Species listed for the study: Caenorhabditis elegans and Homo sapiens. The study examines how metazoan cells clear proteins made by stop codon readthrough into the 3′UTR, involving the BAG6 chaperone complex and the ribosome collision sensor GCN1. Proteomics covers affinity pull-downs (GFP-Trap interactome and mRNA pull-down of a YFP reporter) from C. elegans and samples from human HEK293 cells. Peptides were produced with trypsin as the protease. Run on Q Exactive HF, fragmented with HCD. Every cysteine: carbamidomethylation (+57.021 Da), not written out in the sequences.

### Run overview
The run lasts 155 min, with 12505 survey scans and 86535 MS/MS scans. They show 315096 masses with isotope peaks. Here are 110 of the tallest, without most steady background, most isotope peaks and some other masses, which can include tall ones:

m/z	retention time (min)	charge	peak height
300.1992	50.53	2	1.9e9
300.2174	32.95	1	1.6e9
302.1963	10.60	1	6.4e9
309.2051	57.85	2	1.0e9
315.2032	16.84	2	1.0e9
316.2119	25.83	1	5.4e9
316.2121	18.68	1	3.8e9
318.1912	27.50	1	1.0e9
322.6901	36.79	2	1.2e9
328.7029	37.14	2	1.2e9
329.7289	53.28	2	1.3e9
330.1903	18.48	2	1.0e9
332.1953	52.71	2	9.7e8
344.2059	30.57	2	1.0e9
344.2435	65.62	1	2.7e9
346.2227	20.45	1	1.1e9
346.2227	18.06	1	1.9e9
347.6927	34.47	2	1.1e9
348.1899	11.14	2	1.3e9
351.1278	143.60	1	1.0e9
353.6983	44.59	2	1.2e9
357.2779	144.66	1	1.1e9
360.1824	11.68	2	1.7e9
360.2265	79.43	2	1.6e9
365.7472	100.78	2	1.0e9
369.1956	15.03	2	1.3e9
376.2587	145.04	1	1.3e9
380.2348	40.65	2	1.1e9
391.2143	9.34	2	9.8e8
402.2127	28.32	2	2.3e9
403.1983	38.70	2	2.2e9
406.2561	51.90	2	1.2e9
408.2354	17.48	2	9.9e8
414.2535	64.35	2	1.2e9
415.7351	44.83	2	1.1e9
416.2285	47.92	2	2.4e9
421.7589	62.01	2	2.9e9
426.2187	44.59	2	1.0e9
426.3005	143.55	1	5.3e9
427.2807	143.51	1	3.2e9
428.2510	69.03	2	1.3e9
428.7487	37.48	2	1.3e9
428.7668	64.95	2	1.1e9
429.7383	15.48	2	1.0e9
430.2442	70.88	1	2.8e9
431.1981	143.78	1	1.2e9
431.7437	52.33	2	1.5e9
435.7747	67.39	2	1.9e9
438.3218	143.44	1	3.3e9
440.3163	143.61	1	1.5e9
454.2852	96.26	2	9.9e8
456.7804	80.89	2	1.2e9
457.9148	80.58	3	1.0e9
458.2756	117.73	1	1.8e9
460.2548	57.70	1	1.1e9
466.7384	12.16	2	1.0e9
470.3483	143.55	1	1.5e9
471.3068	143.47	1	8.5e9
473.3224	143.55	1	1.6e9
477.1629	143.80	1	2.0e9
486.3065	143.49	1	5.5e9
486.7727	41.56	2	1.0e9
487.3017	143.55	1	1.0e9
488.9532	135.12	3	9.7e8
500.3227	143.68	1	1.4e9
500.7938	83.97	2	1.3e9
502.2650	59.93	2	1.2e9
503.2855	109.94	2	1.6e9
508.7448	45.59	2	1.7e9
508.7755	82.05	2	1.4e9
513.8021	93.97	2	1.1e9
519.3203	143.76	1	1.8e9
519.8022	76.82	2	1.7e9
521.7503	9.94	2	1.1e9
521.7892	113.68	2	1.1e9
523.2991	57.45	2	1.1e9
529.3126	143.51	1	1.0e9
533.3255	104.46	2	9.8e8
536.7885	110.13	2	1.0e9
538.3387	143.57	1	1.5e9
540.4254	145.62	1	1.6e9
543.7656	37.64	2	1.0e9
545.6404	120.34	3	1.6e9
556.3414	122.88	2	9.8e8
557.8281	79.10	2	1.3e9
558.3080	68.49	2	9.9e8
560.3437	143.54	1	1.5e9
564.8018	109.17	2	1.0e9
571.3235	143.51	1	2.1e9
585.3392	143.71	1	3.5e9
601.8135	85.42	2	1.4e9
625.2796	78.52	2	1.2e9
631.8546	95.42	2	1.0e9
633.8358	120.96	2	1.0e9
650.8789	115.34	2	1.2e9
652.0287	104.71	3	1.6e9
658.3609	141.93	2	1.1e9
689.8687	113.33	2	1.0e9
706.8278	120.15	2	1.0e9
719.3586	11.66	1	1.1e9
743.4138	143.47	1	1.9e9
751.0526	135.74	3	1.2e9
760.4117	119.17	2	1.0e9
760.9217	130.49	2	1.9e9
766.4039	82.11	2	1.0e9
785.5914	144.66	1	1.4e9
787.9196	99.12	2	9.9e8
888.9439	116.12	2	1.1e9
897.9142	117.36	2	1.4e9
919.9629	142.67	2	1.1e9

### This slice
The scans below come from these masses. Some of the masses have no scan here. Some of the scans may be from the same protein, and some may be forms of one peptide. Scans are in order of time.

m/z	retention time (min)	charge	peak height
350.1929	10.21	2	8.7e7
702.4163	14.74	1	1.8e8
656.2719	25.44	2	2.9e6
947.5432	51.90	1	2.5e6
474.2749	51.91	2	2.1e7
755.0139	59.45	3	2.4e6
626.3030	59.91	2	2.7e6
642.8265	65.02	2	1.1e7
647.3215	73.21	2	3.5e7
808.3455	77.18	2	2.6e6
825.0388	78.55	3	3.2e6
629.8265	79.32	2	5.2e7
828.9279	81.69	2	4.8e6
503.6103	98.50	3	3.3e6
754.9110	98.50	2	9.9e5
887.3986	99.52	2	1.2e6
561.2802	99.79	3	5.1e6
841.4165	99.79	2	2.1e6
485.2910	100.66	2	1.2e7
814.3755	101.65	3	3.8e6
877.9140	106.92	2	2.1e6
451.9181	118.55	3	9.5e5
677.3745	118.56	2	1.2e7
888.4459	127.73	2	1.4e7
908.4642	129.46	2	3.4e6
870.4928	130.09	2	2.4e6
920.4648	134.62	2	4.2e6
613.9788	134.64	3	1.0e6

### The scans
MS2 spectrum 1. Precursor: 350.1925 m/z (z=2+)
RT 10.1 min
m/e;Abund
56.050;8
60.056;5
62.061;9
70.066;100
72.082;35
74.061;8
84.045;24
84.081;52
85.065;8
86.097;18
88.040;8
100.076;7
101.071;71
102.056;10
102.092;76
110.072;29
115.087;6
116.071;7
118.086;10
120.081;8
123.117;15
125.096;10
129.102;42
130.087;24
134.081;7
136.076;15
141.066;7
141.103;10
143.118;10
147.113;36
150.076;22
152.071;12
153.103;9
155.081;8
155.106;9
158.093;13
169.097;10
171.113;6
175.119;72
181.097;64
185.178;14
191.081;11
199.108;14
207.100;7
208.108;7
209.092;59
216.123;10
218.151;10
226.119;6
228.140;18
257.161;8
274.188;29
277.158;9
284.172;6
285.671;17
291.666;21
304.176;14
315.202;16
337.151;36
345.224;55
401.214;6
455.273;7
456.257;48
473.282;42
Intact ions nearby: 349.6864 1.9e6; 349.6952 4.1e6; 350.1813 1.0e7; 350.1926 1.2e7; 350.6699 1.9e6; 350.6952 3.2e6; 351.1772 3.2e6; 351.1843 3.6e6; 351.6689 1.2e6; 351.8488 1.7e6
Proposed peptide: none found

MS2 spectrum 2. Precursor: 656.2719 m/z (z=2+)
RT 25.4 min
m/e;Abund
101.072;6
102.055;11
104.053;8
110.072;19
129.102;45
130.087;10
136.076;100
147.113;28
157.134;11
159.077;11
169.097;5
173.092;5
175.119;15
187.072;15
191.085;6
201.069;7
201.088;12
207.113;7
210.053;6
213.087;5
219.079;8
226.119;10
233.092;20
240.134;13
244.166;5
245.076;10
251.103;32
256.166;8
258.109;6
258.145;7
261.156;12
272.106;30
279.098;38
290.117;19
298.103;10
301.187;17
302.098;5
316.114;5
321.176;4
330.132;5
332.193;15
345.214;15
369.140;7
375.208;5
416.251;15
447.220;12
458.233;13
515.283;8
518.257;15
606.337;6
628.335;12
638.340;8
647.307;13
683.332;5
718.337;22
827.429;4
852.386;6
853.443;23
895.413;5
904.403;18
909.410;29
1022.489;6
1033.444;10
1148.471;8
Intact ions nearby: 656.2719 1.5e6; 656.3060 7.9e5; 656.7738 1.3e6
Proposed peptide: YDEGEAEADANK
Est. probability: 99%
Other possibilities: n/a
Protein: RNA helicase (ddx-46, Q965K2)
Ions assigned: 102.06 is imm(E), 129.10 is y1-H2O, 130.09 is y1-NH3, 136.08 is imm(Y), 147.11 is y1, 251.10 is a2, 258.11 is int. GEA, 261.16 is y2, 279.10 is b2, 298.10 is int. EGE-H2O, 302.10 is int. DEG, 316.11 is int. EGE, 330.13 is int. EAE, 332.19 is y3, 447.22 is y4, 518.26 is y5, 647.31 is y6, 718.34 is y7, 904.40 is y9, 1033.44 is y10, 1148.47 is y11

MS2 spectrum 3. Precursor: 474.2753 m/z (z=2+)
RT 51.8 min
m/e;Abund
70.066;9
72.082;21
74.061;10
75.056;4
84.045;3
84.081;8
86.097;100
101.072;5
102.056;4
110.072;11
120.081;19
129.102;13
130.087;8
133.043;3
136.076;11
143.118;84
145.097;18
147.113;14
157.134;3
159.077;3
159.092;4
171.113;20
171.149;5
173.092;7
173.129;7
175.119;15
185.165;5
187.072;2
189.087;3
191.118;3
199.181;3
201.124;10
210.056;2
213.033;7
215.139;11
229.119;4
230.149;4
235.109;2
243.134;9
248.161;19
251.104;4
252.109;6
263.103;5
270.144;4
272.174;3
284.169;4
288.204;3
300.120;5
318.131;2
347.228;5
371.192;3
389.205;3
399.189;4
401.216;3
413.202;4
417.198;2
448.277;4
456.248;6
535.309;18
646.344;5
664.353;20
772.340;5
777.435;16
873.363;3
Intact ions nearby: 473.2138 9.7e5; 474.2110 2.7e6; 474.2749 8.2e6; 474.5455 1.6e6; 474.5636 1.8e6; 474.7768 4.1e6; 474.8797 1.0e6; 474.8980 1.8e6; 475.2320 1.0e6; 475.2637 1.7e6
Proposed peptide: GIIESTVTK
Est. probability: 99%
Other possibilities: n/a
Protein: Calcium-transporting ATPase (mca-2, O76833)
Ions assigned: 72.08 is imm(V), 74.06 is imm(T), 84.05 is imm(E-H2O), 84.08 is imm(K-NH3), 86.10 is imm(L/I), 102.06 is imm(E), 129.10 is y1-H2O, 130.09 is y1-NH3, 143.12 is a2, 147.11 is y1, 171.11 is b2, 173.13 is int. TV-CO, 189.09 is int. ST, 201.12 is int. TV, 215.14 is int. IE-CO, 230.15 is y2-H2O, 243.13 is int. IE, 248.16 is y2, 300.12 is int. EST-H2O, 318.13 is int. EST, 347.23 is y3, 389.21 is int. STVT, 417.20 is int. ESTV, 448.28 is y4, 535.31 is y5, 646.34 is y6-H2O, 664.35 is y6, 777.44 is y7

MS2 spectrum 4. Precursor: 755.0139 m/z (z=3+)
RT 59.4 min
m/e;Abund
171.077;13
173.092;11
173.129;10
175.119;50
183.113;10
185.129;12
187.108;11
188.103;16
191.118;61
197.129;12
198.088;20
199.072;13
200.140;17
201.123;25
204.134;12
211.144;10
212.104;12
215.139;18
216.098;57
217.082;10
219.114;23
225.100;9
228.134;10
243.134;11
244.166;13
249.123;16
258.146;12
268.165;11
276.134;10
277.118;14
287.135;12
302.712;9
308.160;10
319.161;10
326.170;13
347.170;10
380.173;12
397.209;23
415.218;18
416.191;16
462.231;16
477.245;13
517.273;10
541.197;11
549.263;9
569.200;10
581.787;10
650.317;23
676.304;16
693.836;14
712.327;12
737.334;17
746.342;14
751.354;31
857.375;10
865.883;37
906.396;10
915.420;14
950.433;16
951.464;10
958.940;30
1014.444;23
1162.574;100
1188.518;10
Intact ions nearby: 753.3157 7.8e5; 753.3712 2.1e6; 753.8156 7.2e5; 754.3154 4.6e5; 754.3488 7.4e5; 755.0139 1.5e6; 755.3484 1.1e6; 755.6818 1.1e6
Proposed peptide: AFQSVNDDSHPNSLTTSTADR
Est. probability: 99%
Other possibilities: n/a
Protein: Calcium-transporting ATPase (mca-2, O76833)
Ions assigned: 173.09 is int. TA, 173.13 is int. SL-CO, 175.12 is y1, 183.11 is int. SL-H2O, 187.11 is int. SV, 188.10 is int. QS-CO, 191.12 is a2, 197.13 is int. LT-H2O, 198.09 is int. QS-H2O, 201.12 is int. SL, 212.10 is int. PN, 215.14 is int. LT, 216.10 is int. QS, 219.11 is b2, 225.10 is int. SH, 276.13 is int. FQ, 347.17 is b3, 416.19 is b4-H2O, 462.23 is y4, 549.26 is y5, 581.79 is y11²⁺, 650.32 is y6, 693.84 is y13²⁺, 751.35 is y7, 857.38 is y16-NH3²⁺, 865.88 is y16²⁺, 906.40 is y17-H2O²⁺, 915.42 is y17²⁺, 950.43 is y18-NH3²⁺, 951.46 is y9, 958.94 is y18²⁺, 1014.44 is y19-NH3²⁺, 1162.57 is y11

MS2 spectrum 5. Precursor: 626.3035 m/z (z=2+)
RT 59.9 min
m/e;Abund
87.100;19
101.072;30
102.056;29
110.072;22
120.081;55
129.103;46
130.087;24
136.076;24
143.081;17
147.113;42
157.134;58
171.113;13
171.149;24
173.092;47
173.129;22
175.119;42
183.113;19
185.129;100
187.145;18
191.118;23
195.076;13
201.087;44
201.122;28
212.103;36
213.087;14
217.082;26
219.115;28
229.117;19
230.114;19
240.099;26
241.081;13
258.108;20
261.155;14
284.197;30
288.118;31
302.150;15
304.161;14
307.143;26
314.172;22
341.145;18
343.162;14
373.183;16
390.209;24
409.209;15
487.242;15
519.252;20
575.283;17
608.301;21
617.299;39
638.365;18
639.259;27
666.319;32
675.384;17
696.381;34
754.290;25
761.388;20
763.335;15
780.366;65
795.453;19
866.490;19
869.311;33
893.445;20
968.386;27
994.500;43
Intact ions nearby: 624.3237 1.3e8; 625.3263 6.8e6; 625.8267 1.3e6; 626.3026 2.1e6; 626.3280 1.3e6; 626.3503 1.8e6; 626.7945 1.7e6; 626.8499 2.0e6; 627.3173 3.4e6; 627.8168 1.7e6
Proposed peptide: QETINFETNR
Est. probability: 99%
Other possibilities: n/a
Protein: ZZ-type domain-containing protein (gldi-4, Q17746)
Ions assigned: 101.07 is a1, 102.06 is imm(E), 120.08 is imm(F), 175.12 is y1, 230.11 is a2, 240.10 is b2-H2O, 241.08 is b2-NH3, 258.11 is b2, 341.15 is b3-H2O, 373.18 is y3-NH3, 390.21 is y3, 519.25 is y4, 617.30 is parent-H2O²⁺, 666.32 is y5, 763.34 is y6-NH3, 780.37 is y6, 893.45 is y7, 994.50 is y8

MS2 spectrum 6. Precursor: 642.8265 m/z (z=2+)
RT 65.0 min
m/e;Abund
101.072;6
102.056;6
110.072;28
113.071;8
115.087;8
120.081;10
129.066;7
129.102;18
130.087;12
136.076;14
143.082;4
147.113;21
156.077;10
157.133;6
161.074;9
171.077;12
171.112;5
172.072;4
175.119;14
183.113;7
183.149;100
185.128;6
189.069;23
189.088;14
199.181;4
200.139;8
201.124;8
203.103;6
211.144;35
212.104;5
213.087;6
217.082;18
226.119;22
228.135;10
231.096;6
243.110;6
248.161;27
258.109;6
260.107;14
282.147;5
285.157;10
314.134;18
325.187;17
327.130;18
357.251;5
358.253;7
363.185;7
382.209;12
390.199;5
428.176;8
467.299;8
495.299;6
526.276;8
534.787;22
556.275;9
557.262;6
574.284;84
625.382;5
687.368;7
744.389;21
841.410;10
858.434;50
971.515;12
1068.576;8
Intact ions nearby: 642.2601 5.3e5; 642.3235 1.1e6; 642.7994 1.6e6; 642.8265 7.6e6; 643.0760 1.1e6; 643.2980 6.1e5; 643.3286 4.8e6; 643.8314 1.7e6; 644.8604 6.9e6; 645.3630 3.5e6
Proposed peptide: TDPINGLPNDTK
Est. probability: 99%
Other possibilities: n/a
Protein: Calcium-transporting ATPase (mca-2, O76833)
Ions assigned: 129.10 is y1-H2O, 130.09 is y1-NH3, 147.11 is y1, 189.09 is a2, 217.08 is b2, 248.16 is y2, 285.16 is int. ING, 314.13 is b3, 325.19 is int. PIN, 327.13 is int. PND, 363.19 is y3, 382.21 is int. PING, 428.18 is int. PNDT, 526.28 is y10-NH3²⁺, 534.79 is y10²⁺, 556.28 is y5-H2O, 557.26 is y5-NH3, 574.28 is y5, 687.37 is y6, 744.39 is y7, 841.41 is y8-NH3, 858.43 is y8, 971.52 is y9, 1068.58 is y10

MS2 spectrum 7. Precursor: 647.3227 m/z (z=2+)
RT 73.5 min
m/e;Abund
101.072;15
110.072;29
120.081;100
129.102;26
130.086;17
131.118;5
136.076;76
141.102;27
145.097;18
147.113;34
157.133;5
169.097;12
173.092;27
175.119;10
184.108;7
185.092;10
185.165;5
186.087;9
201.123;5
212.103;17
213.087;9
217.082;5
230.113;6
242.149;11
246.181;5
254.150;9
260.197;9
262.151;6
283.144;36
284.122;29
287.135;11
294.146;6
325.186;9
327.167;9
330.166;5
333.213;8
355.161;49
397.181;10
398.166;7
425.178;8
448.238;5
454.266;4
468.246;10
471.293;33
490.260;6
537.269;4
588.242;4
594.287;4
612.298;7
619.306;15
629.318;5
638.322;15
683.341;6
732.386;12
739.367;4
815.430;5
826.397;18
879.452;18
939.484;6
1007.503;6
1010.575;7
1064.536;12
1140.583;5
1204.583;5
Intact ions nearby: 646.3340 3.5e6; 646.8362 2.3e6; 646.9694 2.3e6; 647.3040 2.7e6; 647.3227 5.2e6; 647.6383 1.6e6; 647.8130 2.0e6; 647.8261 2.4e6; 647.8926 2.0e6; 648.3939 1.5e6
Proposed peptide: QTGQFIEEVSR
Est. probability: 90%
Other possibilities: n/a
Protein: Chitin synthase (gpaa-1, Q95X60)
Ions assigned: 101.07 is a1, 120.08 is imm(F), 175.12 is y1, 212.10 is b2-H2O, 213.09 is b2-NH3, 230.11 is b2, 262.15 is y2, 287.14 is b3, 397.18 is b4-H2O, 398.17 is b4-NH3, 490.26 is y4, 619.31 is y5, 638.32 is parent-H2O²⁺, 732.39 is y6, 879.45 is y7, 1007.50 is y8, 1064.54 is y9

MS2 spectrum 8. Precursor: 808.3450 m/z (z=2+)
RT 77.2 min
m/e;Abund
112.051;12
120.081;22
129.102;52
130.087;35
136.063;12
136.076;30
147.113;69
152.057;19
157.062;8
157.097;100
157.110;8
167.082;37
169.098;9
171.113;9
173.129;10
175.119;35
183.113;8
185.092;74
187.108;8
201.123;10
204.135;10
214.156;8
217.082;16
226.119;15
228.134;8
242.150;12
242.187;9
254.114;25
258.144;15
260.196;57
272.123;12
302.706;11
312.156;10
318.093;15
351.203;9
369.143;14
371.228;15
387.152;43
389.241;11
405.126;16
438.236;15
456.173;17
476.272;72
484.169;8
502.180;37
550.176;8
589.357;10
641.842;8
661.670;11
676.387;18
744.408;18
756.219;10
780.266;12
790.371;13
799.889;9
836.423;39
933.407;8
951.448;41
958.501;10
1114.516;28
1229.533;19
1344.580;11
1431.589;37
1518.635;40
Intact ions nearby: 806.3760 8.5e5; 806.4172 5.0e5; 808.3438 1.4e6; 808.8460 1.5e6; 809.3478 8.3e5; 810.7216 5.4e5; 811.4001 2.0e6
Proposed peptide: PSSDDYDCSISELK
Est. probability: 99%
Other possibilities: n/a
Protein: Calcium-transporting ATPase (mca-2, O76833)
Ions assigned: 129.10 is y1-H2O, 130.09 is y1-NH3, 136.08 is imm(Y), 147.11 is y1, 157.10 is a2, 167.08 is b2-H2O, 173.13 is int. SI-CO, 183.11 is int. SI-H2O, 185.09 is b2, 201.12 is int. SI, 217.08 is int. SE, 242.19 is y2-H2O, 254.11 is b3-H2O, 260.20 is y2, 272.12 is b3, 318.09 is int. SDD, 369.14 is b4-H2O, 371.23 is y3-H2O, 387.15 is b4, 389.24 is y3, 405.13 is int. SSDD, 476.27 is y4, 484.17 is b5-H2O, 502.18 is b5, 589.36 is y5, 676.39 is y6, 780.27 is b7, 836.42 is y7, 951.45 is y8, 1114.52 is y9, 1229.53 is y10, 1344.58 is y11, 1431.59 is y12, 1518.64 is y13

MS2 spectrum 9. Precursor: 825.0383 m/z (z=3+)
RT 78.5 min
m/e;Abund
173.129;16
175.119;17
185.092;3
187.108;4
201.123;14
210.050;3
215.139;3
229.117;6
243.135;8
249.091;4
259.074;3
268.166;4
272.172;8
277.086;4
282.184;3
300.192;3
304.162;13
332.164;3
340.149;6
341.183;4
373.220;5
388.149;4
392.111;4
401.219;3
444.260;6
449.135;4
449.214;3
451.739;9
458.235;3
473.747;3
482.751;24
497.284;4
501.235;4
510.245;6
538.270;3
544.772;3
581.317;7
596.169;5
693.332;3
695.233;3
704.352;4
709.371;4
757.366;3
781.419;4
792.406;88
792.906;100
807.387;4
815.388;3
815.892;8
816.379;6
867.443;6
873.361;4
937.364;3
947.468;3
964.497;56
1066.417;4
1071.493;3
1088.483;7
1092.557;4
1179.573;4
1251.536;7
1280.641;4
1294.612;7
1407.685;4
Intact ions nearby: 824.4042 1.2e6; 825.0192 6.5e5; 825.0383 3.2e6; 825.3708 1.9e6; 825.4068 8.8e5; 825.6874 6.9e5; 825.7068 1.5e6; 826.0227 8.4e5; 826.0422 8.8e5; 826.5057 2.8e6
Proposed peptide: M(ox)EDGM(ox)VEIELDSQPGTQHATPR
Est. probability: 99%
Other possibilities: n/a
Protein: ELRR (Extracellular Leucine-Rich Repeat) ONly (lron-9, O02329)
Ions assigned: 175.12 is y1, 201.12 is int. VE-CO, 215.14 is int. EI-CO, 229.12 is int. VE, 243.14 is int. EI, 249.09 is a2, 259.07 is b2-H2O, 272.17 is y2, 277.09 is b2, 373.22 is y3, 392.11 is b3, 444.26 is y4, 449.14 is b4, 473.75 is y9-H2O²⁺, 482.75 is y9²⁺, 538.27 is y10-NH3²⁺, 581.32 is y5, 596.17 is b5, 695.23 is b6, 704.35 is y13²⁺, 709.37 is y6, 792.41 is y7-H2O, 867.44 is y8, 873.36 is b8-CH4SO, 937.36 is b8, 947.47 is y9-NH3, 964.50 is y9, 1066.42 is b9, 1092.56 is y10, 1179.57 is y11, 1294.61 is y12, 1407.69 is y13

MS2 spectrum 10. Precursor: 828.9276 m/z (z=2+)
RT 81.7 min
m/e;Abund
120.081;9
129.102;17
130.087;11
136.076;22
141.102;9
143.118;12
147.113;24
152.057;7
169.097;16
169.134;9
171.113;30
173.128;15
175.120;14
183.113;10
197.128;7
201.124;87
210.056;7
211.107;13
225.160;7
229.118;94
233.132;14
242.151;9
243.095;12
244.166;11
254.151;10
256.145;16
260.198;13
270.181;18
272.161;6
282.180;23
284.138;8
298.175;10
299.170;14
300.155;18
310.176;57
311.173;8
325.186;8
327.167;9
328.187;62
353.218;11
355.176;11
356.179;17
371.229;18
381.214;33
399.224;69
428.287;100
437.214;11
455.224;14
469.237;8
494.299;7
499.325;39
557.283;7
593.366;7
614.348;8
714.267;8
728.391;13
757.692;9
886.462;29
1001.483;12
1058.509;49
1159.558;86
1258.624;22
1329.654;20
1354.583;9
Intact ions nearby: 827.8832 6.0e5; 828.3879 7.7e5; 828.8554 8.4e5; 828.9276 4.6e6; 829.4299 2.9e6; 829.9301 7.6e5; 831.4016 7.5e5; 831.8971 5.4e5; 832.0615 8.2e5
Proposed peptide: EVVAVTGDGTNDAPALK
Est. probability: 99%
Other possibilities: n/a
Protein: Calcium-transporting ATPase (mca-2, O76833)
Ions assigned: 129.10 is y1-H2O, 130.09 is y1-NH3, 141.10 is int. AP-CO, 143.12 is int. VA-CO, 147.11 is y1, 169.10 is int. AP, 171.11 is int. VA, 201.12 is a2, 211.11 is b2-H2O, 229.12 is b2, 254.15 is int. AVT-H2O, 260.20 is y2, 270.18 is int. VVA, 272.16 is int. AVT, 282.18 is int. PAL, 310.18 is b3-H2O, 328.19 is b3, 353.22 is int. APAL, 371.23 is a4, 381.21 is b4-H2O, 399.22 is b4, 428.29 is y4, 499.33 is y5, 614.35 is y6, 728.39 is y7, 886.46 is y9, 1001.48 is y10, 1058.51 is y11, 1159.56 is y12, 1258.62 is y13, 1329.65 is y14

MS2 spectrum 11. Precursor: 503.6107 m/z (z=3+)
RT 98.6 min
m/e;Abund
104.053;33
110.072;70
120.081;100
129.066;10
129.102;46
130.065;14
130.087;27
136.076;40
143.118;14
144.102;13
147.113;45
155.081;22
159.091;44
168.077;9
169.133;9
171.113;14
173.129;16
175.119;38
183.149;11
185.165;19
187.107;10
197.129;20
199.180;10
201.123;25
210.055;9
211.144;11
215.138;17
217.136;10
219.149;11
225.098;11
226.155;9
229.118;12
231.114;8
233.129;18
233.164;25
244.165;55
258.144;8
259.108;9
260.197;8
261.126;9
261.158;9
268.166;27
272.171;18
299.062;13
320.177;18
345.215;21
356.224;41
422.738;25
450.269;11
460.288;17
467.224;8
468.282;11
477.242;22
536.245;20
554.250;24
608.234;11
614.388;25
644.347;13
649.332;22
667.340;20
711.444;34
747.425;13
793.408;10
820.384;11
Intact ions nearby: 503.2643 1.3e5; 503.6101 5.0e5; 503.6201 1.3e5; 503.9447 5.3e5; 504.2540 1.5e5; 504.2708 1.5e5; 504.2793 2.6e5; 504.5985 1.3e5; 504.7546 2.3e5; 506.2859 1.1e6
Proposed peptide: ISEHSLMPGLVTPK
Est. probability: 99%
Other possibilities: n/a
Protein: Chitin synthase (gpaa-1, Q95X60)
Ions assigned: 104.05 is imm(M), 110.07 is imm(H), 129.10 is y1-H2O, 130.09 is y1-NH3, 147.11 is y1, 173.13 is a2, 201.12 is b2, 226.16 is y2-H2O, 244.17 is y2, 268.17 is int. PGL, 345.22 is y3, 356.22 is y7²⁺, 467.22 is b4, 468.28 is int. PGLVT, 536.25 is b5-H2O, 554.25 is b5, 614.39 is y6, 649.33 is b6-H2O, 667.34 is b6, 711.44 is y7

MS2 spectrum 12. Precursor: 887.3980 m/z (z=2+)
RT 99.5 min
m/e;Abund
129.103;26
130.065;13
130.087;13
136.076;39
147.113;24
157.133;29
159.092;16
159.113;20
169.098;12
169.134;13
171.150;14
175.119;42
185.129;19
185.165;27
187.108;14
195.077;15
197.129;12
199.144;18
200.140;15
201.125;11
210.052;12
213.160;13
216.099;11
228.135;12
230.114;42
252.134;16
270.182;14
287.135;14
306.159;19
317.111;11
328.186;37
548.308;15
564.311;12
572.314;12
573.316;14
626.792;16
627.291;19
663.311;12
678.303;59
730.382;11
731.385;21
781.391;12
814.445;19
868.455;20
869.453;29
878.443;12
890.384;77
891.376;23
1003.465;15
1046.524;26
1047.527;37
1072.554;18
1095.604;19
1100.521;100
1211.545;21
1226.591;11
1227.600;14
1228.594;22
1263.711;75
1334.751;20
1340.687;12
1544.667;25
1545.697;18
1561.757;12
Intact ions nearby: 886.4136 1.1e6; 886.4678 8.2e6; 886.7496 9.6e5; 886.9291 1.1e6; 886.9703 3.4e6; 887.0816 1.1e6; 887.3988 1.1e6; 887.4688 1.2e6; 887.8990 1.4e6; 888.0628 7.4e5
Proposed peptide: TQGGSDQPLPDGWEMR
Est. probability: 99%
Other possibilities: n/a
Protein: Isoform b of E3 ubiquitin-protein ligase wwp-1 (wwp-1, Q9N2Z7-2)
Ions assigned: 159.09 is imm(W), 175.12 is y1, 230.11 is b2, 287.14 is b3, 306.16 is y2, 317.11 is int. GGSD, 678.30 is y5, 890.38 is y7, 1003.47 is y8, 1100.52 is y9, 1211.55 is y10-NH3, 1544.67 is y14

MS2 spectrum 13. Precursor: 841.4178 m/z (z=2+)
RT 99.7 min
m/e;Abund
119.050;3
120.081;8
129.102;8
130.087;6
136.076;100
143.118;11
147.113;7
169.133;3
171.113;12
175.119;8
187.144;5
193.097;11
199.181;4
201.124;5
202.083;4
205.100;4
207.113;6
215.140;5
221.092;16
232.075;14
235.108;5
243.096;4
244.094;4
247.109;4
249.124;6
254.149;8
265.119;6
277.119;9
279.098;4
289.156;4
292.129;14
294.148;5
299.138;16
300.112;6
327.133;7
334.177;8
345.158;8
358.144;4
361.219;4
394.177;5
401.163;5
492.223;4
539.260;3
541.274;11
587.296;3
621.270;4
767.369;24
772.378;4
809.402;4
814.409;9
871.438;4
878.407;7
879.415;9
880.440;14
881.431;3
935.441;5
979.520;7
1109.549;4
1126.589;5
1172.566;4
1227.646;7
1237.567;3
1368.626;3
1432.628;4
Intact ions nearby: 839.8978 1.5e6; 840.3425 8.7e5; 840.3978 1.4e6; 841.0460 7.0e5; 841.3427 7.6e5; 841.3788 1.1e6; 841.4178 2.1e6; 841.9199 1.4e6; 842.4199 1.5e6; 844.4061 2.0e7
Proposed peptide: GYAYTFVLPEHQEK
Est. probability: 99%
Other possibilities: n/a
Protein: RNA helicase (ddx-46, Q965K2)
Ions assigned: 120.08 is imm(F), 129.10 is y1-H2O, 130.09 is y1-NH3, 136.08 is imm(Y), 147.11 is y1, 193.10 is a2, 207.11 is int. YA-CO, 221.09 is b2, 235.11 is int. YA, 247.11 is int. YT-H2O, 249.12 is int. TF, 265.12 is int. YT, 292.13 is b3, 492.22 is int. PEHQ, 541.27 is y4, 767.37 is y6, 880.44 is y7, 979.52 is y8, 1109.55 is y9-NH3, 1126.59 is y9, 1227.65 is y10

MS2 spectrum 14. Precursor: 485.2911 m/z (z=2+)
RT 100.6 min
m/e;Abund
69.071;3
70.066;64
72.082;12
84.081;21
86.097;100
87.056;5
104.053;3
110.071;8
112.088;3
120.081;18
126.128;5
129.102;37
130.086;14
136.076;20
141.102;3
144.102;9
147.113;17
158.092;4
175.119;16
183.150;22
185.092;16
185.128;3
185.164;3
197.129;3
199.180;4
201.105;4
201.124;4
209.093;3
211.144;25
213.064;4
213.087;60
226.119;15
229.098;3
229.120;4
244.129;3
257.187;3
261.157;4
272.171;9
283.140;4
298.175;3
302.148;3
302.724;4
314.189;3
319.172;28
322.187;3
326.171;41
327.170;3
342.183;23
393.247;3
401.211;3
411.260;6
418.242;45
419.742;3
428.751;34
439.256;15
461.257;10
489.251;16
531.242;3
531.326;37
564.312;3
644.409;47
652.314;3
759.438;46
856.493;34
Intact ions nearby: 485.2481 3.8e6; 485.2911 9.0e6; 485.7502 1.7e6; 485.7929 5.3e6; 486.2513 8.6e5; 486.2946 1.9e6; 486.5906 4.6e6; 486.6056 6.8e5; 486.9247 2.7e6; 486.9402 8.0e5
Proposed peptide: IPDLLVGSR
Est. probability: 99%
Other possibilities: n/a
Protein: ELRR (Extracellular Leucine-Rich Repeat) ONly (lron-9, O02329)
Ions assigned: 70.07 is imm(P), 72.08 is imm(V), 86.10 is imm(L/I), 112.09 is imm(R-NH3), 158.09 is y1-NH3, 175.12 is y1, 183.15 is a2, 185.09 is int. PD-CO, 201.12 is int. DL-CO, 211.14 is b2, 213.09 is int. PD, 226.12 is int. VGS-H2O, 229.12 is int. DL, 244.13 is int. VGS, 298.18 is a3, 302.15 is y3-NH3, 319.17 is y3, 326.17 is b3, 401.21 is y4-NH3, 411.26 is a4, 418.24 is y4, 419.74 is y8-H2O²⁺, 428.75 is y8²⁺, 439.26 is b4, 531.33 is y5, 644.41 is y6, 759.44 is y7, 856.49 is y8

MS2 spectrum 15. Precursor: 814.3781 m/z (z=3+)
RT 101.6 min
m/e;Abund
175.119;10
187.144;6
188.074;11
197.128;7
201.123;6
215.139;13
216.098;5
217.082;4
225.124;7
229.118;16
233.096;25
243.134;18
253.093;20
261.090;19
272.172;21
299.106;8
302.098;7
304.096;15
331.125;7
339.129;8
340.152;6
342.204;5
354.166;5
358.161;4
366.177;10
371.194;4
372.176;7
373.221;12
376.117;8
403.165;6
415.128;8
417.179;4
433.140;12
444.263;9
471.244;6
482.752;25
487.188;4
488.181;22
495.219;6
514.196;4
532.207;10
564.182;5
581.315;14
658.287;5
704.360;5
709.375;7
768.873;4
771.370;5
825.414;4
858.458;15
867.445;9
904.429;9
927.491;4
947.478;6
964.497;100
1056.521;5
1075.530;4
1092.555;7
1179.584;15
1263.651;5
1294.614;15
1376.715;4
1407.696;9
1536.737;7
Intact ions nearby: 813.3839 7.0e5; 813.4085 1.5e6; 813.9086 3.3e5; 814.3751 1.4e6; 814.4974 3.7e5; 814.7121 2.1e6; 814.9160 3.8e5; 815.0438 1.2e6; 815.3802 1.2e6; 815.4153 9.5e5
Compared with scan 9, this peptide measures about 31.98 Da lighter. Shared peaks include scan 9's y8, y9, y9²⁺, y10, y11, y12, y13 and y13²⁺. Moved by the same mass: that scan's b5 to 564.18.
Proposed peptide: MEDGMVEIELDSQPGTQHATPR
Est. probability: 99%
Other possibilities: n/a
Protein: ELRR (Extracellular Leucine-Rich Repeat) ONly (lron-9, O02329)
Ions assigned: 175.12 is y1, 201.12 is int. VE-CO, 215.14 is int. EI-CO, 216.10 is int. SQ, 225.12 is int. EI-H2O, 229.12 is int. VE, 233.10 is a2, 243.13 is int. EI, 261.09 is b2, 272.17 is y2, 302.10 is int. EDG, 304.10 is int. DGM, 331.13 is int. DSQ, 340.15 is int. ELD-H2O, 342.20 is int. VEI, 354.17 is int. EIE-H2O, 358.16 is int. ELD, 372.18 is int. EIE, 373.22 is y3, 376.12 is b3, 403.17 is int. DGMV, 415.13 is b4-H2O, 417.18 is int. GMVE, 433.14 is b4, 471.24 is int. VEIE, 482.75 is y9²⁺, 564.18 is b5, 581.32 is y5, 704.36 is y13²⁺, 709.38 is y6, 768.87 is y14²⁺, 825.41 is y15²⁺, 867.45 is y8, 947.48 is y9-NH3, 964.50 is y9, 1075.53 is y10-NH3, 1092.56 is y10, 1179.58 is y11, 1294.61 is y12, 1407.70 is y13, 1536.74 is y14

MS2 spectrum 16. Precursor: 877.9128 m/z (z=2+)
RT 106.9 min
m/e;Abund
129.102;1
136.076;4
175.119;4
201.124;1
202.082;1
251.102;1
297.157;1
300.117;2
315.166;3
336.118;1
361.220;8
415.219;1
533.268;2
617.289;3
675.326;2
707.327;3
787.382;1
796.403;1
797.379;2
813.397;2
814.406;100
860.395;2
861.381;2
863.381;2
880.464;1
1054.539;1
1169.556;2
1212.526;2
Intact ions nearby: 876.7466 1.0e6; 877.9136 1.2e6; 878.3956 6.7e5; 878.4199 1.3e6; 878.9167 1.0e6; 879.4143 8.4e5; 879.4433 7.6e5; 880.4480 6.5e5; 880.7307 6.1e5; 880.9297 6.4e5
Proposed peptide: VAGNPM(ox)N(deam)GENVYGFIR
Est. probability: 75%
Other possibilities: something else (prob. 25%)
Protein: Chitin synthase (gpaa-1, Q95X60), if the peptide is right
Ions assigned: 136.08 is imm(Y), 175.12 is y1, 675.33 is y12-CH4SO²⁺, 707.33 is y12²⁺, 1054.54 is y9, 1169.56 is y10

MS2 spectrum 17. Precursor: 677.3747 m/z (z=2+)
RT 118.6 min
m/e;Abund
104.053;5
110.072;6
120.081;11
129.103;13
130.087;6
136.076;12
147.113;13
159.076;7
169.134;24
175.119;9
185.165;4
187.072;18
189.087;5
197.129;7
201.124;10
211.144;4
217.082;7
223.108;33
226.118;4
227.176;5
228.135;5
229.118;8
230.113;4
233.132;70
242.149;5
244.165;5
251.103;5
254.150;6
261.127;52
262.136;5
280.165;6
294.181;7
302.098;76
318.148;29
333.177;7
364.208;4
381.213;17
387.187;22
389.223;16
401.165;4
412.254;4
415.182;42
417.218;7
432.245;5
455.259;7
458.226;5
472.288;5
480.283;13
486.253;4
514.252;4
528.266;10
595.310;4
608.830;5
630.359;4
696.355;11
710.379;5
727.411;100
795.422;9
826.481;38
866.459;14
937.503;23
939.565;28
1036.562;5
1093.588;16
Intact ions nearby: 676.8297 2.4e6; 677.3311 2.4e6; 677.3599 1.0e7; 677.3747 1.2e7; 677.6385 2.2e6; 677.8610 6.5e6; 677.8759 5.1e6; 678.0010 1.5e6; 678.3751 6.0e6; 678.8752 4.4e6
Proposed peptide: DADIIVPSAPSLR
Est. probability: 99%
Other possibilities: n/a
Protein: MItoGuArdin homolog (miga-1, Q21096)
Ions assigned: 159.08 is a2, 175.12 is y1, 187.07 is b2, 302.10 is b3, 364.21 is y7²⁺, 387.19 is a4, 415.18 is b4, 455.26 is y4-NH3, 472.29 is y4, 528.27 is b5, 630.36 is y6, 710.38 is y7-NH3, 727.41 is y7, 826.48 is y8, 939.57 is y9

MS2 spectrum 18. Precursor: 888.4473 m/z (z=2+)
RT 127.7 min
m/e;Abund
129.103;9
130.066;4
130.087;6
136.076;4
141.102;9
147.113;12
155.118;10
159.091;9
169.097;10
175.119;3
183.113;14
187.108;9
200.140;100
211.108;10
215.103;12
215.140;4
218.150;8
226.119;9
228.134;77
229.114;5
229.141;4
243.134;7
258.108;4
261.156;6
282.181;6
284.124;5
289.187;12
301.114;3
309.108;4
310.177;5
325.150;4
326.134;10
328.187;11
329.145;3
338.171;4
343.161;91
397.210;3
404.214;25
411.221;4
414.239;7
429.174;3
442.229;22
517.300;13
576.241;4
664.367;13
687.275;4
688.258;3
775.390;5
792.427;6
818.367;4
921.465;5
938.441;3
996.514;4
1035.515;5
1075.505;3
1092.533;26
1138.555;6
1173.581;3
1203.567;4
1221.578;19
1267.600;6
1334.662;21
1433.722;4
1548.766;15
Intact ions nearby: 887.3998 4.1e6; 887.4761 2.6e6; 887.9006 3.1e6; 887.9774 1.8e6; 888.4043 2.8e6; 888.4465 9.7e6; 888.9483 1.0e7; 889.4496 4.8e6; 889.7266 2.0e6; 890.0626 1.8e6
Proposed peptide: no reliable match

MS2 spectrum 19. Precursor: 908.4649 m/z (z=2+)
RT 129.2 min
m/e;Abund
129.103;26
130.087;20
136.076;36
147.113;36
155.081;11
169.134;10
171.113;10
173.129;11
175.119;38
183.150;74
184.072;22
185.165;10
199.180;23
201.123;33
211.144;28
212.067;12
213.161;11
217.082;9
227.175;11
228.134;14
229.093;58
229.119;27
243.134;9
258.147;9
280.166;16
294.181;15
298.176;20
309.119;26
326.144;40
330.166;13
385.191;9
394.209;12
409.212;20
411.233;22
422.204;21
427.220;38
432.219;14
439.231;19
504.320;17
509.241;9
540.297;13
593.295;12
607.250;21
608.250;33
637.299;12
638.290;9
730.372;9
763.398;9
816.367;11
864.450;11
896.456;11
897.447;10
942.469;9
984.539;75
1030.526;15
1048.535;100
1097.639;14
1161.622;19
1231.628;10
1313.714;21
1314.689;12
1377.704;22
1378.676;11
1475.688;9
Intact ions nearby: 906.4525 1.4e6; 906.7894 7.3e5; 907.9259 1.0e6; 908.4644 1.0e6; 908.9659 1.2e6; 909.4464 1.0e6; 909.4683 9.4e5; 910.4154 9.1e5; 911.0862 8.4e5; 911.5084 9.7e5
Proposed peptide: NNPISELPSTGLGM(ox)LEK
Est. probability: 99%
Other possibilities: n/a
Protein: ELRR (Extracellular Leucine-Rich Repeat) ONly (lron-9, O02329)
Ions assigned: 129.10 is y1-H2O, 130.09 is y1-NH3, 147.11 is y1, 212.07 is b2-NH3, 228.13 is int. GLG, 229.09 is b2, 258.15 is y2-H2O, 280.17 is int. PIS-H2O, 298.18 is int. PIS, 309.12 is b3-NH3, 326.14 is b3, 330.17 is int. ISE, 411.23 is a4, 422.20 is b4-NH3, 427.22 is int. PISE, 439.23 is b4, 509.24 is b5-NH3, 593.30 is y5, 637.30 is b6-H2O, 763.40 is y7, 864.45 is y8, 984.54 is y10-CH4SO, 1030.53 is y10-H2O, 1048.54 is y10, 1161.62 is y11, 1377.70 is y13

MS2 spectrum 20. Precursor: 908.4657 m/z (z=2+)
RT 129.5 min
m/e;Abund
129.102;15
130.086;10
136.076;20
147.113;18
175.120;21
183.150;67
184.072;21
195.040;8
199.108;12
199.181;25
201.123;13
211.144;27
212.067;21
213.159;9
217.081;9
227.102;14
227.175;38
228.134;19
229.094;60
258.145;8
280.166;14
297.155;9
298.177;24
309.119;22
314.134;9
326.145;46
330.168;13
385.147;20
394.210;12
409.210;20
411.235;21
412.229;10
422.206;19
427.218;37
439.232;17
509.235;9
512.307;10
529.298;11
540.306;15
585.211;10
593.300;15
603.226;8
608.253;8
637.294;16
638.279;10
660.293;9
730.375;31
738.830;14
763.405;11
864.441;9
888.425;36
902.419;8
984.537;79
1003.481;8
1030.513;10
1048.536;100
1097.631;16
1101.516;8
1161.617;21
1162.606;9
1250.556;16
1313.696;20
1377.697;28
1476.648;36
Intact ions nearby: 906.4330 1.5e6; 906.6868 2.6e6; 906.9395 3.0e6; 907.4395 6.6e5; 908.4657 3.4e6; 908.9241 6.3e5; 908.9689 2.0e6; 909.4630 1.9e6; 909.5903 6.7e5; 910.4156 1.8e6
Same precursor as scan 19 and at about the same time. Recurring here: that scan's b4, y1, y5, y7, y8, y10, y11 and y13.
Proposed peptide: NNPISELPSTGLGM(ox)LEK
Est. probability: 99%
Other possibilities: n/a
Protein: ELRR (Extracellular Leucine-Rich Repeat) ONly (lron-9, O02329)
Ions assigned: 129.10 is y1-H2O, 130.09 is y1-NH3, 147.11 is y1, 212.07 is b2-NH3, 228.13 is int. GLG, 229.09 is b2, 258.15 is y2-H2O, 280.17 is int. PIS-H2O, 298.18 is int. PIS, 309.12 is b3-NH3, 326.15 is b3, 330.17 is int. ISE, 411.24 is a4, 422.21 is b4-NH3, 427.22 is int. PISE, 439.23 is b4, 509.24 is b5-NH3, 529.30 is y5-CH4SO, 540.31 is int. PISEL, 593.30 is y5, 637.29 is b6-H2O, 638.28 is b6-NH3, 763.41 is y7, 864.44 is y8, 984.54 is y10-CH4SO, 1030.51 is y10-H2O, 1048.54 is y10, 1161.62 is y11, 1313.70 is y13-CH4SO, 1377.70 is y13

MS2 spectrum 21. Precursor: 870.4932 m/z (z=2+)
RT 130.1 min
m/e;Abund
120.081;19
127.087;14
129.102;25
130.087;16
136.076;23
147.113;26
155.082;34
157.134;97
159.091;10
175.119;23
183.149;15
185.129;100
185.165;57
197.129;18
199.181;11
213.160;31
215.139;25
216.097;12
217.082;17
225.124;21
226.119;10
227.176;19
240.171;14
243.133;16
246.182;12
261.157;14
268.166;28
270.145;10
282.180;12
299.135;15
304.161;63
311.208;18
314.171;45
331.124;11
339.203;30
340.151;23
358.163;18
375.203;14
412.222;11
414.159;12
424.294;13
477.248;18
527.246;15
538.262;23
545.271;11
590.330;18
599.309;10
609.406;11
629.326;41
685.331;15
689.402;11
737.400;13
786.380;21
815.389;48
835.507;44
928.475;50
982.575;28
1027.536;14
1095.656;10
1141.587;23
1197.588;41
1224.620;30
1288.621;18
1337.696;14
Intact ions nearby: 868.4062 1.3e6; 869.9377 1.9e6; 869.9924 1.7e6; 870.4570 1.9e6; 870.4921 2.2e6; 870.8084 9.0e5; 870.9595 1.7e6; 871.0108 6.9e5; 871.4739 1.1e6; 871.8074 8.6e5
Proposed peptide: LVSENTLFPEHLIVK as its M+1 isotope
Est. probability: 99%
Other possibilities: n/a
Protein: ZZ-type domain-containing protein (gldi-4, Q17746)
Ions assigned: 120.08 is imm(F), 129.10 is y1-H2O, 130.09 is y1-NH3, 147.11 is y1, 185.17 is a2, 213.16 is b2, 246.18 is y2, 282.18 is b3-H2O, 609.41 is y5, 835.51 is y7, 982.58 is y8, 1095.66 is y9

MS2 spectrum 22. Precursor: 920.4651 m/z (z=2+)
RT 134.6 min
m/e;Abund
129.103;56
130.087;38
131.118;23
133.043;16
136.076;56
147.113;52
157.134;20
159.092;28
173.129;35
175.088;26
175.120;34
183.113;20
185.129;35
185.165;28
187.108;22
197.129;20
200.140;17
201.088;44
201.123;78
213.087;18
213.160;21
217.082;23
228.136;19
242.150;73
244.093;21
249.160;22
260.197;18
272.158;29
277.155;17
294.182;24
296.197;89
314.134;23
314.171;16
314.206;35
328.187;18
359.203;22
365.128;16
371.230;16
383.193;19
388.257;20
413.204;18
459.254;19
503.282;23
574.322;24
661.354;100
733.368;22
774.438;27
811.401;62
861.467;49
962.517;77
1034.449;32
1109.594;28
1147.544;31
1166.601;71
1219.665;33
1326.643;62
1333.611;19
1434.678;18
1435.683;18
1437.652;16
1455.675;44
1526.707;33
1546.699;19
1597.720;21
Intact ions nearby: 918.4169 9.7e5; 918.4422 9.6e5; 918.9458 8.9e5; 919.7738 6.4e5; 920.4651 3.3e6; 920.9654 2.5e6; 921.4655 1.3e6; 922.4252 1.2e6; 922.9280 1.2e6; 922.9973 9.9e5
Proposed peptide: LSLAECGFTSISADQLK
Est. probability: 99%
Other possibilities: n/a
Protein: ELRR (Extracellular Leucine-Rich Repeat) ONly (lron-9, O02329)
Ions assigned: 129.10 is y1-H2O, 130.09 is y1-NH3, 133.04 is imm(C(cam)), 147.11 is y1, 157.13 is int. LA-CO, 173.13 is a2, 183.11 is b2-H2O, 185.13 is int. LA, 201.09 is int. AE, 201.12 is b2, 242.15 is int. QL, 244.09 is int. DQ, 260.20 is y2, 296.20 is b3-H2O, 314.17 is int. LAE, 314.21 is b3, 365.13 is int. CGF, 371.23 is y3-NH3, 388.26 is y3, 503.28 is y4, 574.32 is y5, 661.35 is y6, 774.44 is y7, 811.40 is y15-H2O²⁺, 861.47 is y8, 962.52 is y9, 1109.59 is y10, 1166.60 is y11, 1326.64 is y12, 1434.68 is b14-H2O, 1435.68 is b14-H2O M+1, 1437.65 is y13-H2O, 1455.68 is y13, 1526.71 is y14

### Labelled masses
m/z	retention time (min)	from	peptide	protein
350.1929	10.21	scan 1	not assigned	-
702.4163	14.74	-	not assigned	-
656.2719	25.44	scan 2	YDEGEAEADANK	ddx-46
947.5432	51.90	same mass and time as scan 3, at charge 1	GIIESTVTK	mca-2
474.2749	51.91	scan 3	GIIESTVTK	mca-2
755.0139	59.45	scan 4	AFQSVNDDSHPNSLTTSTADR	mca-2
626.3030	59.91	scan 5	QETINFETNR	gldi-4
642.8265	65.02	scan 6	TDPINGLPNDTK	mca-2
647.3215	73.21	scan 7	QTGQFIEEVSR	gpaa-1
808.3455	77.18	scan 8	PSSDDYDCSISELK	mca-2
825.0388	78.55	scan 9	M(ox)EDGM(ox)VEIELDSQPGTQHATPR	lron-9
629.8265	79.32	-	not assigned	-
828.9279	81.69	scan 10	EVVAVTGDGTNDAPALK	mca-2
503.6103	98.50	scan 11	ISEHSLMPGLVTPK	gpaa-1
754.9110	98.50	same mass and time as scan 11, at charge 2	ISEHSLMPGLVTPK	gpaa-1
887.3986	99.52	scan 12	TQGGSDQPLPDGWEMR	wwp-1
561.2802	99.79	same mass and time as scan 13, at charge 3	GYAYTFVLPEHQEK	ddx-46
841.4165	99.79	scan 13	GYAYTFVLPEHQEK	ddx-46
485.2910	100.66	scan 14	IPDLLVGSR	lron-9
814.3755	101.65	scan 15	MEDGMVEIELDSQPGTQHATPR	lron-9
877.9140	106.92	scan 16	VAGNPM(ox)N(deam)GENVYGFIR (uncertain)	gpaa-1, if the peptide is right
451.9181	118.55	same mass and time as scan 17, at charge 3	DADIIVPSAPSLR	miga-1
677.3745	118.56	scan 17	DADIIVPSAPSLR	miga-1
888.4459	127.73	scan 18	not assigned	-
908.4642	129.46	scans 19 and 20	NNPISELPSTGLGM(ox)LEK	lron-9
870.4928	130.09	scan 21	LVSENTLFPEHLIVK as its M+1 isotope	gldi-4
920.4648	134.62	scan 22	LSLAECGFTSISADQLK	lron-9
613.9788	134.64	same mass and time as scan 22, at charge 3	LSLAECGFTSISADQLK	lron-9

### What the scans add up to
- Scans 2 and 13: 2 peptides of RNA helicase (ddx-46, Q965K2). These scans cover residues 650-663 and 715-726 of its 970 residues.
- Scans 3, 4, 6, 8 and 10: 5 peptides of Calcium-transporting ATPase (mca-2, O76833). These scans cover residues 2-15, 45-56, 740-748, 751-767 and 1093-1113 of its 1158 residues.
- Scans 5 and 21: 2 peptides of ZZ-type domain-containing protein (gldi-4, Q17746). These scans cover residues 236-250 and 401-410 of its 498 residues.
- Scans 7 and 11: 2 peptides of Chitin synthase (gpaa-1, Q95X60). These scans cover residues 69-82 and 356-366 of its 676 residues. Scan 16 may belong here too.
- Scans 9, 14, 15, 19, 20 and 22: 4 peptides of ELRR (Extracellular Leucine-Rich Repeat) ONly (lron-9, O02329). These scans cover residues 362-395, 544-552 and 631-652 of its 653 residues.